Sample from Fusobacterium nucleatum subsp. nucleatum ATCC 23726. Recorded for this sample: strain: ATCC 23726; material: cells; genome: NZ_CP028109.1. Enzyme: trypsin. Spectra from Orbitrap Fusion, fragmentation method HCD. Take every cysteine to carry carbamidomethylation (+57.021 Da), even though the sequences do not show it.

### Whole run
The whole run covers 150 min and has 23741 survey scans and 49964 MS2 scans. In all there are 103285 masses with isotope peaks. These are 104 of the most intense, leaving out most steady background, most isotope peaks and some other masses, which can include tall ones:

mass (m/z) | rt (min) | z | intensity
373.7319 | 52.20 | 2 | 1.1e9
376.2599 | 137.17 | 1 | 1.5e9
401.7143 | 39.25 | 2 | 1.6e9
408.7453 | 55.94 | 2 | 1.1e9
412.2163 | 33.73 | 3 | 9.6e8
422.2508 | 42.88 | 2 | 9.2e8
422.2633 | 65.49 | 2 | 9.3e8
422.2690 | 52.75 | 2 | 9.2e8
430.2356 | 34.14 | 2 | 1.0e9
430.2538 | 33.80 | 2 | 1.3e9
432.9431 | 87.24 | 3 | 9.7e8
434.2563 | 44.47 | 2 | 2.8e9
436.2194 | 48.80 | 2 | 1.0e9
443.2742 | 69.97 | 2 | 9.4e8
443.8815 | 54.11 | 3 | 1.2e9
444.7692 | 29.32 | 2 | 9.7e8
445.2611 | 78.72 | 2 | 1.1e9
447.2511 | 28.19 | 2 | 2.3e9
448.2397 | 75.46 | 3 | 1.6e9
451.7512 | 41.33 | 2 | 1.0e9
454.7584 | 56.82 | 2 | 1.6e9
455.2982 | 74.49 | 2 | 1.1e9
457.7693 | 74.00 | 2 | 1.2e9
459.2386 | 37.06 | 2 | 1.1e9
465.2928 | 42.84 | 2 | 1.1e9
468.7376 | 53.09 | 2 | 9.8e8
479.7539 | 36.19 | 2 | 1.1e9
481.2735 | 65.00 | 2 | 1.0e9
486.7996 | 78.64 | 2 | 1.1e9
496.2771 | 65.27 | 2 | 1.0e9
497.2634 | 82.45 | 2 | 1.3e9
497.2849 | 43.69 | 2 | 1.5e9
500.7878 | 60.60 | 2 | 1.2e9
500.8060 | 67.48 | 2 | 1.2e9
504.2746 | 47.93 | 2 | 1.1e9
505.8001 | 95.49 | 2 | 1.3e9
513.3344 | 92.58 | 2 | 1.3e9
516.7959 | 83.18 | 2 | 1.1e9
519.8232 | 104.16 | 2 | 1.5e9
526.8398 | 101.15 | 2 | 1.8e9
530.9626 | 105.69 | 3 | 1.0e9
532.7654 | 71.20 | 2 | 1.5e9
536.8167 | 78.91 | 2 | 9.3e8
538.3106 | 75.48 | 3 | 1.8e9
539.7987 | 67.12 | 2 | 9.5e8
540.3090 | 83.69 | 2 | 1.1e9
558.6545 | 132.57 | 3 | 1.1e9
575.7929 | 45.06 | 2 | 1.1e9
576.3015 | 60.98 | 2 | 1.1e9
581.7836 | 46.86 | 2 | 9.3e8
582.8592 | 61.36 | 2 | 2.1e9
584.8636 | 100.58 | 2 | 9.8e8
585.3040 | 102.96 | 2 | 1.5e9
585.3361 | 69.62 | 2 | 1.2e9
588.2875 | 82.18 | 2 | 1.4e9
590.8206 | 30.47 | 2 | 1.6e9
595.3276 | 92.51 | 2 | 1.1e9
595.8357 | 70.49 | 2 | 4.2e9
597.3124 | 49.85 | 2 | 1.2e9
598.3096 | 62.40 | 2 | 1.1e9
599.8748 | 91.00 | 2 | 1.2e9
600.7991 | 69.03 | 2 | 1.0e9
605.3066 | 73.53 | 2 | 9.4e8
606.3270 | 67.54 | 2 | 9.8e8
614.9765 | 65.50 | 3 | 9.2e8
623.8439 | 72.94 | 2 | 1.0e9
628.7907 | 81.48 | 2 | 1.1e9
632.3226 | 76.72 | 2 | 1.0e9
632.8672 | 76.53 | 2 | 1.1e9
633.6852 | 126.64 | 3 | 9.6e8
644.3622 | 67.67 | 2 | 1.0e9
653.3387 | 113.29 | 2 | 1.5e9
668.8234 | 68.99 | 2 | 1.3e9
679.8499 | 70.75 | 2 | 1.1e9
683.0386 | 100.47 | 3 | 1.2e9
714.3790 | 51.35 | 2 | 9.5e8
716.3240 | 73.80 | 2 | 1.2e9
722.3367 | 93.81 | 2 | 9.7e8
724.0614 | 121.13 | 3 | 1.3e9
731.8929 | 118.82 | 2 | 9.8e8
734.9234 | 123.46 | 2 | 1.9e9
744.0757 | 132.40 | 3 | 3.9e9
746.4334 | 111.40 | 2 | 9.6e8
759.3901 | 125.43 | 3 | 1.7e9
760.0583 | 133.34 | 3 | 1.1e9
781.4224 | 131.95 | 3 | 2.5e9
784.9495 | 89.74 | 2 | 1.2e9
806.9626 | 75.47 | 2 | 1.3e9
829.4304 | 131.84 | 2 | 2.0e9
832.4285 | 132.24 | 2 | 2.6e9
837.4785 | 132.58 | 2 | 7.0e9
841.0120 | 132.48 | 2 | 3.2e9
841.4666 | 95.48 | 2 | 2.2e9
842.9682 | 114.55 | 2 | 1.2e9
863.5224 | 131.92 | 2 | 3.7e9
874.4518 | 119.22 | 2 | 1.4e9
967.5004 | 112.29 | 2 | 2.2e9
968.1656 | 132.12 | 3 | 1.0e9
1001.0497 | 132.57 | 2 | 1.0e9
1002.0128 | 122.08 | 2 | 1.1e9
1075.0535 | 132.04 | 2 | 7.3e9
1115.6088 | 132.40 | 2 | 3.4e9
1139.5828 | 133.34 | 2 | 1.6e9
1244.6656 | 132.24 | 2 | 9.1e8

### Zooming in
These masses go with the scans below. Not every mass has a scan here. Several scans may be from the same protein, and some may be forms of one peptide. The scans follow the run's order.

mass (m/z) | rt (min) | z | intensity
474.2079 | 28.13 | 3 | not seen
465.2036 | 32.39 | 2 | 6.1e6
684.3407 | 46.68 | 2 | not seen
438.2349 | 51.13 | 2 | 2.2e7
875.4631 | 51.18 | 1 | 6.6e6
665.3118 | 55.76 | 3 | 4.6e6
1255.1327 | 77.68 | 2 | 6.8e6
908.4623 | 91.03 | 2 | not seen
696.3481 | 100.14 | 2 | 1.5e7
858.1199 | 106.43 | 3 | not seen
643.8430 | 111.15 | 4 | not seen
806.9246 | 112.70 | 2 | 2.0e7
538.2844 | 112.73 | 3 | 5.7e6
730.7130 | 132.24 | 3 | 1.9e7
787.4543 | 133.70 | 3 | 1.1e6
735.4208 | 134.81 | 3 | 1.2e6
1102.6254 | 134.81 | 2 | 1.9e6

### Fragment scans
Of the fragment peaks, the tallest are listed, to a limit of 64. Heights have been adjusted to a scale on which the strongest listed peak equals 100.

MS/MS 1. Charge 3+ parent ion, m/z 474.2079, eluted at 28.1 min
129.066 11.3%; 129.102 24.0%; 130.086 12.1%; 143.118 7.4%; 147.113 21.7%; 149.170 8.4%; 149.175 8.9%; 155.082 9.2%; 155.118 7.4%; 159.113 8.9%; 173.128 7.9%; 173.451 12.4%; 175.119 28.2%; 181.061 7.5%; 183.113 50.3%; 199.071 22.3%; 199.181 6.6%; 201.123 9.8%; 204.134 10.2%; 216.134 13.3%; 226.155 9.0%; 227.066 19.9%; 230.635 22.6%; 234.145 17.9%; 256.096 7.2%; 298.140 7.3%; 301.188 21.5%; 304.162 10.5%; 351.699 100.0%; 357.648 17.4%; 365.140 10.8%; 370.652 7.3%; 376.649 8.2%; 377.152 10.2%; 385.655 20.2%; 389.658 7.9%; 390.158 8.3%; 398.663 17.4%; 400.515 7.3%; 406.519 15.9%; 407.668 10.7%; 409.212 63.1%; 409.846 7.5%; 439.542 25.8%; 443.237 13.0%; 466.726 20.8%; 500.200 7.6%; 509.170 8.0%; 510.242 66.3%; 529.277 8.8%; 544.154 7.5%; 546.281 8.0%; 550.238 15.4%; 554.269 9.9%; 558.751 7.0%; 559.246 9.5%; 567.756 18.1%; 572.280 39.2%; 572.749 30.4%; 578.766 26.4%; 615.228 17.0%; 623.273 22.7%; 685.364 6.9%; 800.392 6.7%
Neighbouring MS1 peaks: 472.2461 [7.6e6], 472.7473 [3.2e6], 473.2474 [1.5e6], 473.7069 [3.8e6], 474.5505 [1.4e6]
Call: none found

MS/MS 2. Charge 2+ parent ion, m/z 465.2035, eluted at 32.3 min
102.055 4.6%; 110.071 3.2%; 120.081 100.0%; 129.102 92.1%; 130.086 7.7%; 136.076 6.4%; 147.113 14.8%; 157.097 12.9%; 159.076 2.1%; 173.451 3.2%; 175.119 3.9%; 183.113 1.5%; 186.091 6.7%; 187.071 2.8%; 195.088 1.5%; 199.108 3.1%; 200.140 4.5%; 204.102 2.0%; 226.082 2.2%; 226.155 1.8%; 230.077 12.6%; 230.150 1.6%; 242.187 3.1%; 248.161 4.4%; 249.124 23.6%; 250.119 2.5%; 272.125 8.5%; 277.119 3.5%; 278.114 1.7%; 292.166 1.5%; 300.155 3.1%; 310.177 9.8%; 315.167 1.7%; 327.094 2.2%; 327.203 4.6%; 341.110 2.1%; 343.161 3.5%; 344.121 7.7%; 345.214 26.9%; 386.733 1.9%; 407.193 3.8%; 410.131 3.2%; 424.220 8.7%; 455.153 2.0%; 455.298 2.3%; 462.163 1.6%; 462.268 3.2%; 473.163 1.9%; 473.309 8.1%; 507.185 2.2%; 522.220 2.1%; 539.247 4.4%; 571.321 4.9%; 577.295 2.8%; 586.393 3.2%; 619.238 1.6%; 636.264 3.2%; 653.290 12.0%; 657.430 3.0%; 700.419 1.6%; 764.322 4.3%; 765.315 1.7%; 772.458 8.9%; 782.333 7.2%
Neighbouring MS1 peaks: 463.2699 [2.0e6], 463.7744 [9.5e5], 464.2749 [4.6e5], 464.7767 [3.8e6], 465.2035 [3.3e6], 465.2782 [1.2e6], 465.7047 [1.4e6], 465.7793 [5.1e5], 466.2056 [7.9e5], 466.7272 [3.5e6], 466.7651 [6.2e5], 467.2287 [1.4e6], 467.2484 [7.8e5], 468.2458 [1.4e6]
Call: FENDNYK
Confidence: 0.99
Next best: -
Fragment ions:
mz,ion
147.11,y1
310.18,y2
424.22,y3
539.25,y4
653.29,y5
782.33,y6
277.12,b2
129.10,y1-H2O
130.09,y1-NH3
292.17,y2-H2O
407.19,y3-NH3
522.22,y4-NH3
636.26,y5-NH3
764.32,y6-H2O
249.12,a2
230.08,int(ND)
250.12,int(NY-CO)
278.11,int(NY)
344.12,int(NDN)
473.16,int(ENDN)
507.19,int(NDNY)
102.06,imm(E)
120.08,imm(F)
136.08,imm(Y)

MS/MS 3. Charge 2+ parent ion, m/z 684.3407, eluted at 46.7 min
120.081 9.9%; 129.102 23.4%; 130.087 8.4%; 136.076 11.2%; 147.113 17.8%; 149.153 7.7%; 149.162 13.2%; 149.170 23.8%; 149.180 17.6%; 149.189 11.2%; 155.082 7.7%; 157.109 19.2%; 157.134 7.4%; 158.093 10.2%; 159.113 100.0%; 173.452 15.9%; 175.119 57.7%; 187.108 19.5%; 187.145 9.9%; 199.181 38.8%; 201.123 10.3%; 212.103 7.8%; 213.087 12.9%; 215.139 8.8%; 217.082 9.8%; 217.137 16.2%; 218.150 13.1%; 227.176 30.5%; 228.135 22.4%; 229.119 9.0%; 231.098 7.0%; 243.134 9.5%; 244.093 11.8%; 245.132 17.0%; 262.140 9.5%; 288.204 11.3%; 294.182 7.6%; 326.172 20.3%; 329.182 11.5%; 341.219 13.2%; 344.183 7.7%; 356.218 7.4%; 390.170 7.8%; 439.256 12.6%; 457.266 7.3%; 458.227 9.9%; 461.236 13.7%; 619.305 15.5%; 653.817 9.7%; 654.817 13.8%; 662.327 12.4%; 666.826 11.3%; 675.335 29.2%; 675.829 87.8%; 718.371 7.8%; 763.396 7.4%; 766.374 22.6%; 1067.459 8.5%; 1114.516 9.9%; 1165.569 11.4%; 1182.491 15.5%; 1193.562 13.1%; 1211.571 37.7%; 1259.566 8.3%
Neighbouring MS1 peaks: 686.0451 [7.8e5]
Call: RPGMYIGTTSER
Confidence: 0.90
Next best: -
Fragment ions:
mz,ion
175.12,y1
763.40,y7
1114.52,y10
1211.57,y11
718.37,b6
1193.56,b11
157.11,y1-H2O
158.09,y1-NH3
1165.57,a11
675.34,parent-H2O²⁺
675.83,parent-NH3²⁺
136.08,imm(Y)

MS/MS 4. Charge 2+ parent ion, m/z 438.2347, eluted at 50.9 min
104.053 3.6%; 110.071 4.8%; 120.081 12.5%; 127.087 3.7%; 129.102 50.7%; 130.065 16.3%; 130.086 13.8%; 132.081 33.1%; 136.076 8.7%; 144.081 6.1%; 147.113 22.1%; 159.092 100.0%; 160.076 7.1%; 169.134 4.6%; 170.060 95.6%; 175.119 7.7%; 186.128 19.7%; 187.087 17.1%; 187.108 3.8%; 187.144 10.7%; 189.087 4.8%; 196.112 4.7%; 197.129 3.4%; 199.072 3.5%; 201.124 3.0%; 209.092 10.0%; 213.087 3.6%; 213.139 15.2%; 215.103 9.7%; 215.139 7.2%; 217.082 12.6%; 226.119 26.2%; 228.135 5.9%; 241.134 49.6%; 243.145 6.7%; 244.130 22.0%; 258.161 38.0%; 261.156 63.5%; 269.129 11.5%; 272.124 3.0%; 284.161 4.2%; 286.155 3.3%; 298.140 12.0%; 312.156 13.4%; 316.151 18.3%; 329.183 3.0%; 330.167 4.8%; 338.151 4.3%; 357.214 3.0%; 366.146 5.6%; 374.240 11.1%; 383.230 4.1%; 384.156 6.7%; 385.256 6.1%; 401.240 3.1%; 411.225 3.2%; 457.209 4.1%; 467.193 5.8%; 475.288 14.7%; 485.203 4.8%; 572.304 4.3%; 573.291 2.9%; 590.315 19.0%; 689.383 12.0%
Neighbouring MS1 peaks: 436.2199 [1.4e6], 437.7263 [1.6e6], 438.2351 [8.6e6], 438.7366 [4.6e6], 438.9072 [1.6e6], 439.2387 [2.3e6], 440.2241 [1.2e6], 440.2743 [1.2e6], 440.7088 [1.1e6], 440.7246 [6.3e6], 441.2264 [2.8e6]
Call: WVDTINK
Confidence: 0.99
Next best: -
Fragment ions:
mz,ion
147.11,y1
261.16,y2
374.24,y3
475.29,y4
590.32,y5
689.38,y6
286.16,b2
129.10,y1-H2O
130.09,y1-NH3
243.15,y2-H2O
244.13,y2-NH3
357.21,y3-NH3
572.30,y5-H2O
573.29,y5-NH3
258.16,a2
298.14,int(VDT-H2O)
312.16,int(DTI-H2O)
316.15,int(VDT)
329.18,int(TIN)
330.17,int(DTI)
159.09,imm(W)

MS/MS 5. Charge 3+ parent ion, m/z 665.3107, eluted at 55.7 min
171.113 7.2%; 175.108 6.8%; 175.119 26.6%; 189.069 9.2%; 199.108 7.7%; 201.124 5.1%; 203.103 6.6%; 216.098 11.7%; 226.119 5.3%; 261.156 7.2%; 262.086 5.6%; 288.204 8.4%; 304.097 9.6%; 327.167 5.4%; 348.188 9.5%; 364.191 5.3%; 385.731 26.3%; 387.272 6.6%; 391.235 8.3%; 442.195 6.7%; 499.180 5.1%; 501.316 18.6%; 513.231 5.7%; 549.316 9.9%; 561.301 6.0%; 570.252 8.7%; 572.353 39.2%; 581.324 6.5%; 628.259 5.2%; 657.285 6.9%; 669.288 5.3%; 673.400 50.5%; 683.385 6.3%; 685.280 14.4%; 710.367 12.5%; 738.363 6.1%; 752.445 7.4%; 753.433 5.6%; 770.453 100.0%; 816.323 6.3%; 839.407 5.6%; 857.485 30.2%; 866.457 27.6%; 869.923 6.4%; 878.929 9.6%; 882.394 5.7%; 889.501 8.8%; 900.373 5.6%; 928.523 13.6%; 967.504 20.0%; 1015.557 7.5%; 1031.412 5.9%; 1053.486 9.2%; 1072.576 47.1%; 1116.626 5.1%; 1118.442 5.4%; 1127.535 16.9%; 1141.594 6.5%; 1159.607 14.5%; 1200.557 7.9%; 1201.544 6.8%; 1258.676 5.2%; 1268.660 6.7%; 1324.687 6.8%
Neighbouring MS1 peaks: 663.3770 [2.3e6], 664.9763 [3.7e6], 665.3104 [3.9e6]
Call: no confident match
Several fragments fit a peptide of similar m/z: TTCTGVEMFRK [z=2] - b2 203.10, y4 581.32, y5 710.37, y7 866.46, y8 967.50, y9 1127.54

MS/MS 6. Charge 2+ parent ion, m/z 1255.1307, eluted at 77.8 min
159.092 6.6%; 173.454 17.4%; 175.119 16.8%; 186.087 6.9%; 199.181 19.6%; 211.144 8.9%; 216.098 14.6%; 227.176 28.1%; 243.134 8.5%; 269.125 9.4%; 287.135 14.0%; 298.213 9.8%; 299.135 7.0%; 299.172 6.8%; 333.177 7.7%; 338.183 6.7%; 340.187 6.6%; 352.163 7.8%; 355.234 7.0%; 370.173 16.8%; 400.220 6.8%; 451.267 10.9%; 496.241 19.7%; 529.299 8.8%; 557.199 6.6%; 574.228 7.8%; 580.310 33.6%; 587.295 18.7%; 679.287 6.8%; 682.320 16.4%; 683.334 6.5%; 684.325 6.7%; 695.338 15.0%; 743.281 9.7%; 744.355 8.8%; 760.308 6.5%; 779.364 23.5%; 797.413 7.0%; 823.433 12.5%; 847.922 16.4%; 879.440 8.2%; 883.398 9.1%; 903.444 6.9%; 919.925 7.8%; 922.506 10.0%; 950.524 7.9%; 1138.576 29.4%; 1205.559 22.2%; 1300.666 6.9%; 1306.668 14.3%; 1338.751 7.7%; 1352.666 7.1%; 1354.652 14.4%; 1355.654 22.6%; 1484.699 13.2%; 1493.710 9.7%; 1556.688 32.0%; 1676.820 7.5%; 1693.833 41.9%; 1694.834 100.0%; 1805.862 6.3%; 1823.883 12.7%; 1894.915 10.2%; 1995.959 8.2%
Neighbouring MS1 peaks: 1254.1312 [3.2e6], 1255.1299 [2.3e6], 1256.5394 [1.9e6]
Call: IVANTTAELLETDSEVKDEIYR
Confidence: 0.90
Next best: -
Fragment ions:
mz,ion
175.12,y1
338.18,y2
451.27,y3
580.31,y4
695.34,y5
823.43,y6
922.51,y7
1138.58,y9
1354.65,y11
1355.65,y11 isotope

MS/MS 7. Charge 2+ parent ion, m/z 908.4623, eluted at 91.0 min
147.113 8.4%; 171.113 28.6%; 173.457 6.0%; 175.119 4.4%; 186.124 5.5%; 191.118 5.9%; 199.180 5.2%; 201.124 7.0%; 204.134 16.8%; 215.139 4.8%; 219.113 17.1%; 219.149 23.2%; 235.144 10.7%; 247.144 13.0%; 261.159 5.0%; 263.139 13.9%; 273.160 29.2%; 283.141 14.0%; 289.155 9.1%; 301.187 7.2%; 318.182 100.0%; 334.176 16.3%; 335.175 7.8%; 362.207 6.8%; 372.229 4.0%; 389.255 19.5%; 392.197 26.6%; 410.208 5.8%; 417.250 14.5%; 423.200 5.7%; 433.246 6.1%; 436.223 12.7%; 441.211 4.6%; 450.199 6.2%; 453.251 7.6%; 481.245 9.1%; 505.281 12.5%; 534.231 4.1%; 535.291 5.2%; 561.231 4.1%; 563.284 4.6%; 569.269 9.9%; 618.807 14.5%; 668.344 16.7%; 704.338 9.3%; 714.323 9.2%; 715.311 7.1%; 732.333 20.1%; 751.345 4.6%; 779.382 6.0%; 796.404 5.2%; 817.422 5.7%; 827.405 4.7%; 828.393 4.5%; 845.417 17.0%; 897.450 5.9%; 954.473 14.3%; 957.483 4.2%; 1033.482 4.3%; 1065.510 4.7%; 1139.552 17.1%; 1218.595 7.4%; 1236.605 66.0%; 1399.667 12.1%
Call: VAFVYPGQGTQYIGMGK
Confidence: 0.99
Next best: -
Fragment ions:
mz,ion
147.11,y1
204.13,y2
335.18,y3
392.20,y4
505.28,y5
668.34,y6
796.40,y7
897.45,y8
954.47,y9
1139.55,y11
1236.61,y12
618.81,y12²⁺
1399.67,y13
171.11,b2
318.18,b3
417.25,b4
186.12,y2-H2O
779.38,y7-NH3
1065.51,y10-NH3
1218.60,y12-H2O
845.42,b8-NH3
389.26,a4
191.12,int(AF-CO)
219.11,int(AF)
219.15,int(FV-CO)
235.14,int(VY-CO)
247.14,int(FV)
263.14,int(VY)
283.14,int(PGQ)
334.18,int(YIG)
410.21,int(FVY)
441.21,int(PGQGT)
450.20,int(GTQY)
481.25,int(AFVY)
569.27,int(PGQGTQ)

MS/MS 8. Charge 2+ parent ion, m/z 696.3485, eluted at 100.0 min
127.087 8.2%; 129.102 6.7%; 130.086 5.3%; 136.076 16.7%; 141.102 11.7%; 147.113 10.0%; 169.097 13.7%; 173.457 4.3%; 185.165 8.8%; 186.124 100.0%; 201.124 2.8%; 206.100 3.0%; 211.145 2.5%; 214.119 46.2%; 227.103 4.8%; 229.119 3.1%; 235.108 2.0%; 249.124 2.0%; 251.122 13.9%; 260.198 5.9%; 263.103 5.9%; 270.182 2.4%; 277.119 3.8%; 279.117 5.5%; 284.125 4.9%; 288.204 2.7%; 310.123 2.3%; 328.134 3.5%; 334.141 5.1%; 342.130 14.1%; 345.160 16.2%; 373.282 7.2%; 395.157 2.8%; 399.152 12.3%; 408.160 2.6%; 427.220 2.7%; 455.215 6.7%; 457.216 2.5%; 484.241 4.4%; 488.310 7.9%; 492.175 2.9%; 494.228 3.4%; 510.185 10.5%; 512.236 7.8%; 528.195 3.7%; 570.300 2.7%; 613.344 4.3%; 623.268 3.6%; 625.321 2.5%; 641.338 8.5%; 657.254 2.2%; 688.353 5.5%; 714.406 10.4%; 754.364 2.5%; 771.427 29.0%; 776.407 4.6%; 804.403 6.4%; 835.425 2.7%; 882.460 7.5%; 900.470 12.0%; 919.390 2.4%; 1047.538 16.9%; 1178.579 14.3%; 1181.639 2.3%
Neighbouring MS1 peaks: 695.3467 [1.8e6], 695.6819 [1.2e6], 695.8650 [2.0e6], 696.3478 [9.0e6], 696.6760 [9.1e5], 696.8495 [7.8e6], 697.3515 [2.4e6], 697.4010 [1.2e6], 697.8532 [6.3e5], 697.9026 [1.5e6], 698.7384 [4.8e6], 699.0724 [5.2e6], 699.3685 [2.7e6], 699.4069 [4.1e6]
Call: NVMFEGPEDLLK
Confidence: 0.99
Next best: -
Fragment ions:
mz,ion
147.11,y1
260.20,y2
373.28,y3
488.31,y4
714.41,y6
771.43,y7
900.47,y8
1047.54,y9
1178.58,y10
214.12,b2
345.16,b3
129.10,y1-H2O
130.09,y1-NH3
882.46,y8-H2O
328.13,b3-NH3
186.12,a2
201.12,int(DL-CO)
227.10,int(PE)
229.12,int(DL)
249.12,int(FE-CO)
251.12,int(MF-CO)
277.12,int(FE)
279.12,int(MF)
284.13,int(EGP)
334.14,int(FEG)
342.13,int(PED)
399.15,int(GPED)
408.16,int(MFE)
455.22,int(PEDL)

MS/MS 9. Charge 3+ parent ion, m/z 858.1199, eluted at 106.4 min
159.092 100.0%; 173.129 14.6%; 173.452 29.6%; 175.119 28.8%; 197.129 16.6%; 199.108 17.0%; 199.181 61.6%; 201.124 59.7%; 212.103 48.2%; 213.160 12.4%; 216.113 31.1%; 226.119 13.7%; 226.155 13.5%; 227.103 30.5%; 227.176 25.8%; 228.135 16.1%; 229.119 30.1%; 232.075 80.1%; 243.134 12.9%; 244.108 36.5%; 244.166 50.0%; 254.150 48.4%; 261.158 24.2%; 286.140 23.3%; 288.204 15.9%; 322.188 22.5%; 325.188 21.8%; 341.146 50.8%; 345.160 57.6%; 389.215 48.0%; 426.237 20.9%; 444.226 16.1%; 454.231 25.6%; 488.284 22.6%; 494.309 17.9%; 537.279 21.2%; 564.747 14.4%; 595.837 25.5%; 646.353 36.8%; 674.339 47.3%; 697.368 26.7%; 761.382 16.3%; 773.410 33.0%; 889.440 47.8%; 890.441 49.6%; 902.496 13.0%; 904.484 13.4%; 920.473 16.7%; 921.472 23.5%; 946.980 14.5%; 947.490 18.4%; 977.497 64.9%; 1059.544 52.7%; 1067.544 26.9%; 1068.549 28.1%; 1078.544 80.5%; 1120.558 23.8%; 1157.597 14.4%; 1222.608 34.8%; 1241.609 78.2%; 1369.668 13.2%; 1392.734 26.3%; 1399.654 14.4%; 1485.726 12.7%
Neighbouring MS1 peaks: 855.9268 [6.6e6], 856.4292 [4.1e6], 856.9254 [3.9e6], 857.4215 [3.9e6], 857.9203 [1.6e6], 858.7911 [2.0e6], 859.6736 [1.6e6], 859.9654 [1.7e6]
Call: ILPENIIEVMDN(deam)GRGIPTDIHPK
Confidence: 0.80
Next best: -
Fragment ions:
mz,ion
244.17,y2
494.31,y4
595.84,y11²⁺
890.44,y16²⁺
946.98,y17²⁺
227.18,b2
226.16,y2-H2O
199.18,a2
947.49,y17²⁺ isotope

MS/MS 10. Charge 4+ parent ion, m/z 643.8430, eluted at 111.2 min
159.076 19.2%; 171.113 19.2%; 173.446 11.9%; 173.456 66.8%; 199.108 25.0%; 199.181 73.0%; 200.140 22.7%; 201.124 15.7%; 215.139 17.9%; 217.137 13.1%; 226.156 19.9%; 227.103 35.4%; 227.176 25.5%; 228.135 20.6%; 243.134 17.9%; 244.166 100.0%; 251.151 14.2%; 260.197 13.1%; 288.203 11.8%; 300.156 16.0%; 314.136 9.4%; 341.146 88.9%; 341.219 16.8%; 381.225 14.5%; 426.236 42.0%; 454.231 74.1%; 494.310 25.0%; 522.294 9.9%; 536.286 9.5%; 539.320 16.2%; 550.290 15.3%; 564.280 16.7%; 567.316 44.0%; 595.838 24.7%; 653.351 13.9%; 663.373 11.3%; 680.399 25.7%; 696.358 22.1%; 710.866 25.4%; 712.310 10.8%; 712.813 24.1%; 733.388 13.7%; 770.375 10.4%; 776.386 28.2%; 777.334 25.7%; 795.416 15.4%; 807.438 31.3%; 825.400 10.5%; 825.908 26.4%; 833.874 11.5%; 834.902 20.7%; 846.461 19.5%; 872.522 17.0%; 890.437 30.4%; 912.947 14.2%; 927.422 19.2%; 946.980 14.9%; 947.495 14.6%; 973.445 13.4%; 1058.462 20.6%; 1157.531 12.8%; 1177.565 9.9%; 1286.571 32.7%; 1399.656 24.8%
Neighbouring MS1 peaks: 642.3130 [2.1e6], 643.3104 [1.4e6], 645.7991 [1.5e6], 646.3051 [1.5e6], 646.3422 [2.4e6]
Call: ILPENIIEVMDN(deam)GRGIPTDIHPK
Confidence: 0.98
Next best: -
Fragment ions:
mz,ion
244.17,y2
381.23,y3
494.31,y4
807.44,y7
595.84,y11²⁺
653.35,y12²⁺
710.87,y13²⁺
776.39,y14²⁺
890.44,y16²⁺
946.98,y17²⁺
227.18,b2
567.32,b5
680.40,b6
226.16,y2-H2O
550.29,b5-NH3
663.37,b6-NH3
199.18,a2
539.32,a5
314.14,int(PTD)
341.15,int(PEN)
341.22,int(NII)
454.23,int(LPEN)
564.28,int(PTDIH)
696.36,int(PENIIE)

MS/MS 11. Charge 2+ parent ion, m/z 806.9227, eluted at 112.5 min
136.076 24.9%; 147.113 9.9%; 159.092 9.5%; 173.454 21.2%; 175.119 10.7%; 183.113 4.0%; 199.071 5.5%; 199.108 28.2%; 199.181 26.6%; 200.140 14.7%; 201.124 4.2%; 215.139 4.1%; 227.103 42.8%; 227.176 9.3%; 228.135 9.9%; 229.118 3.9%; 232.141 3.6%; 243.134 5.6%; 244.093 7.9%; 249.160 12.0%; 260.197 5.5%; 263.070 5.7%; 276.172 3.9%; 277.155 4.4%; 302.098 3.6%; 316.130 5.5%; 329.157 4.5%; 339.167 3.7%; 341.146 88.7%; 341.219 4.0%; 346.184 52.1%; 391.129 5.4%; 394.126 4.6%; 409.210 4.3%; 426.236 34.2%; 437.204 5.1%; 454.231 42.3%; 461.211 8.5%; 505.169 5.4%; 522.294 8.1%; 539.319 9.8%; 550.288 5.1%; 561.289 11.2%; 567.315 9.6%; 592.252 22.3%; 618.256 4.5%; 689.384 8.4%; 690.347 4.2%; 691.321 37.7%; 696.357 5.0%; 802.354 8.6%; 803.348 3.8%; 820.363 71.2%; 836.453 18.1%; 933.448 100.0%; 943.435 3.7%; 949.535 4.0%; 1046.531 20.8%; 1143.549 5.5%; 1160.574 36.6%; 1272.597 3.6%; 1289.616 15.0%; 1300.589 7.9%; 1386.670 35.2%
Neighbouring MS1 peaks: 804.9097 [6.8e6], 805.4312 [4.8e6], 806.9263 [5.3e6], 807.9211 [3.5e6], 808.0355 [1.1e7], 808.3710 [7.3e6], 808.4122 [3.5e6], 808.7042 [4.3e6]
Call: ILPENIIEVMDNGR
Confidence: 0.99
Next best: -
Fragment ions:
mz,ion
175.12,y1
232.14,y2
346.18,y3
461.21,y4
592.25,y5
691.32,y6
820.36,y7
933.45,y8
1046.53,y9
1160.57,y10
1289.62,y11
1386.67,y12
227.18,b2
567.32,b5
329.16,y3-NH3
802.35,y7-H2O
1143.55,y10-NH3
1272.60,y11-NH3
550.29,b5-NH3
199.18,a2
539.32,a5
199.11,int(PE-CO)
200.14,int(NI-CO)
201.12,int(EV-CO)
215.14,int(IE-CO)
227.10,int(PE)
228.14,int(NI)
229.12,int(EV)
243.13,int(IE)
244.09,int(EN)
341.15,int(PEN)
341.22,int(NII)
454.23,int(LPEN)
696.36,int(PENIIE)

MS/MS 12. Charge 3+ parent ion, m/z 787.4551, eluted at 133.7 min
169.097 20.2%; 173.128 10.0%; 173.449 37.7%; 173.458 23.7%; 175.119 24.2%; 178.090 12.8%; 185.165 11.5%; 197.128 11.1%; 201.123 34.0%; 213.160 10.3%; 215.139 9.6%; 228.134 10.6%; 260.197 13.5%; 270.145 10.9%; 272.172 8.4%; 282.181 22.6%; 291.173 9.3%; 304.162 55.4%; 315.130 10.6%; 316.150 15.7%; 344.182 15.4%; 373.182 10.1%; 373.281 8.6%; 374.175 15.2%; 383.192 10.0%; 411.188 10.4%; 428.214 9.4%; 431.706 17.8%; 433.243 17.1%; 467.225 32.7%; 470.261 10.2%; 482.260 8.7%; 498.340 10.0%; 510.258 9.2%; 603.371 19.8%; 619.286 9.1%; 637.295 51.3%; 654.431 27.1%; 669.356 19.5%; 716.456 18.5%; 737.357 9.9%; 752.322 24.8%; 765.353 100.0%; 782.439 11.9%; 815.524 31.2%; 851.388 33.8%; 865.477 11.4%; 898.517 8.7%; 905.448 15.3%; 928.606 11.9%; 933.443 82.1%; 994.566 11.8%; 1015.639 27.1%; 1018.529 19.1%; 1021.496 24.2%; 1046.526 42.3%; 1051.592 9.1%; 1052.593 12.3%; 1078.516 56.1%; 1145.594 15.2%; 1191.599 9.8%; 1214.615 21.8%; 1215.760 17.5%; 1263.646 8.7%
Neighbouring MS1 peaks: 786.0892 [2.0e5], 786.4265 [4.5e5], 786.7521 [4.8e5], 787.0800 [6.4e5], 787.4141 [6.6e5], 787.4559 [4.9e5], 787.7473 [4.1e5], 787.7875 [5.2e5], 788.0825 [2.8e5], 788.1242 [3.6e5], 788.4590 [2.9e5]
Call: RTDYTQPAIVSLSLVLTELLK
Confidence: 0.99
Next best: -
Fragment ions:
mz,ion
260.20,y2
373.28,y3
603.37,y5
716.46,y6
815.52,y7
928.61,y8
1015.64,y9
1215.76,y11
373.18,b3
637.30,b5
765.35,b6
431.71,b7²⁺
933.44,b8
467.23,b8²⁺
1046.53,b9
1145.59,b10
178.09,b3-H2O²⁺
619.29,b5-H2O
374.18,b6-H2O²⁺
1214.62,b11-H2O
737.36,a6
905.45,a8
1018.53,a9
169.10,int(PA)
173.13,int(SL-CO)
185.17,int(IV-CO)
197.13,int(LT-H2O)
201.12,int(SL)
213.16,int(IV)
215.14,int(LT)
282.18,int(PAI)
344.18,int(LTE)

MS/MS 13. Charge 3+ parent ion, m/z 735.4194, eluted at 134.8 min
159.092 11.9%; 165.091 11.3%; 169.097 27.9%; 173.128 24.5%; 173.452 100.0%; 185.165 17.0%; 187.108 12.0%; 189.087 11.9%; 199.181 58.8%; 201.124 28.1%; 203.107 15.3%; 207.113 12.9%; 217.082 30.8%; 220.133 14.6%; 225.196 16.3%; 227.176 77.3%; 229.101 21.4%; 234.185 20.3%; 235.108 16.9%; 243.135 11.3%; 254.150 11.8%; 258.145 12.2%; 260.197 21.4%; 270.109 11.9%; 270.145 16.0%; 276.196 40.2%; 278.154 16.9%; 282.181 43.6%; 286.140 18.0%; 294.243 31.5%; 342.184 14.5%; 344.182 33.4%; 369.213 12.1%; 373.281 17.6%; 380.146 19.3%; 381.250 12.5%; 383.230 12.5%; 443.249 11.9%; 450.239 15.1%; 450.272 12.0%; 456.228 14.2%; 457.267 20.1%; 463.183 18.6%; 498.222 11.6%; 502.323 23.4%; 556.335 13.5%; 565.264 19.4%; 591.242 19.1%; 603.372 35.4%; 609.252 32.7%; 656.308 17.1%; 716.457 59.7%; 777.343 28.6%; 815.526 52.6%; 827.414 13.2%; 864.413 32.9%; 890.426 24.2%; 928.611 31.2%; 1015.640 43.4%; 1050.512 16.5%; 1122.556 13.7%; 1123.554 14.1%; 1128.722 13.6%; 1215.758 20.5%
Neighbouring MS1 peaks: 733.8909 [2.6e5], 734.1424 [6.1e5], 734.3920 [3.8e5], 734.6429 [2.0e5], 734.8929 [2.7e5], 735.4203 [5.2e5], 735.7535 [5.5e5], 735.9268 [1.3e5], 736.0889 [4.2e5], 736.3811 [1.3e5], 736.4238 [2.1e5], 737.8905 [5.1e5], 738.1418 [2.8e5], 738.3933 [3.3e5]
Relative to scan 12, the neutral mass is about 156.11 Da lighter. Recurring here: that scan's y2, y3, y5, y6, y7, y8, y9 and y11. Moved by the same mass: that scan's b3 to 217.08 (b2 here), b6 to 609.25 (b5 here), b8 to 777.34 (b7 here), b9 to 890.43 (b8 here).
Call: TDYTQPAIVSLSLVLTELLK
Confidence: 0.99
Next best: -
Fragment ions:
mz,ion
260.20,y2
373.28,y3
502.32,y4
603.37,y5
716.46,y6
815.53,y7
928.61,y8
1015.64,y9
1128.72,y10
1215.76,y11
217.08,b2
380.15,b3
609.25,b5
777.34,b7
890.43,b8
463.18,b4-H2O
591.24,b5-H2O
189.09,a2
282.18,int(PAI)
344.18,int(LTE)
381.25,int(PAIV)
443.25,int(VLTE)
457.27,int(LTEL)
Likely interfering peptide: ILIPMINEAIGIYAEGIASVEGIDTAMK [z=4] - b2 227.18, y2 278.15, y4 450.24, y5 565.26, y8 864.41, y10 1050.51

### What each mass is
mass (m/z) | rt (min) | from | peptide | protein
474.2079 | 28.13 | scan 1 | unlabelled | -
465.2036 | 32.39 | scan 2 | FENDNYK | gyrB
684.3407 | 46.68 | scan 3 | RPGMYIGTTSER | gyrB
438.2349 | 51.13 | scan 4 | WVDTINK | fabD
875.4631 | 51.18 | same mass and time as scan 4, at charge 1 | WVDTINK | fabD
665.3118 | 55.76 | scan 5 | unlabelled | -
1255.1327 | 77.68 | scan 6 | IVANTTAELLETDSEVKDEIYR | a variant or close relative of fabD
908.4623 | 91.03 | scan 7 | VAFVYPGQGTQYIGMGK | fabD
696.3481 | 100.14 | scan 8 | NVMFEGPEDLLK | fabD
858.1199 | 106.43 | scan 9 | ILPENIIEVMDN(deam)GRGIPTDIHPK (uncertain) | gyrB, if the peptide is right
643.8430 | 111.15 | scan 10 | ILPENIIEVMDN(deam)GRGIPTDIHPK | gyrB
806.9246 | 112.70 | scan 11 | ILPENIIEVMDNGR | gyrB
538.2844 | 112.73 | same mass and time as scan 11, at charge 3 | ILPENIIEVMDNGR | gyrB
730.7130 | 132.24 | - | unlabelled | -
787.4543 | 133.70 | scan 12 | RTDYTQPAIVSLSLVLTELLK | fabD
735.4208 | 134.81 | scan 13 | TDYTQPAIVSLSLVLTELLK | fabD
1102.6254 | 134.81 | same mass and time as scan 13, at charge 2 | TDYTQPAIVSLSLVLTELLK | fabD

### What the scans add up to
- Scans 2, 3, 10 and 11: 4 peptides of DNA gyrase subunit B (gyrB, D5RE78). These scans cover residues 24-35, 64-86 and 105-111 of its 639 residues. Scan 9 may belong here too.
- Scans 4, 6, 7, 8, 12 and 13: 6 peptides of Malonyl CoA-acyl carrier protein transacylase (fabD, D5RC76) or of its close relatives.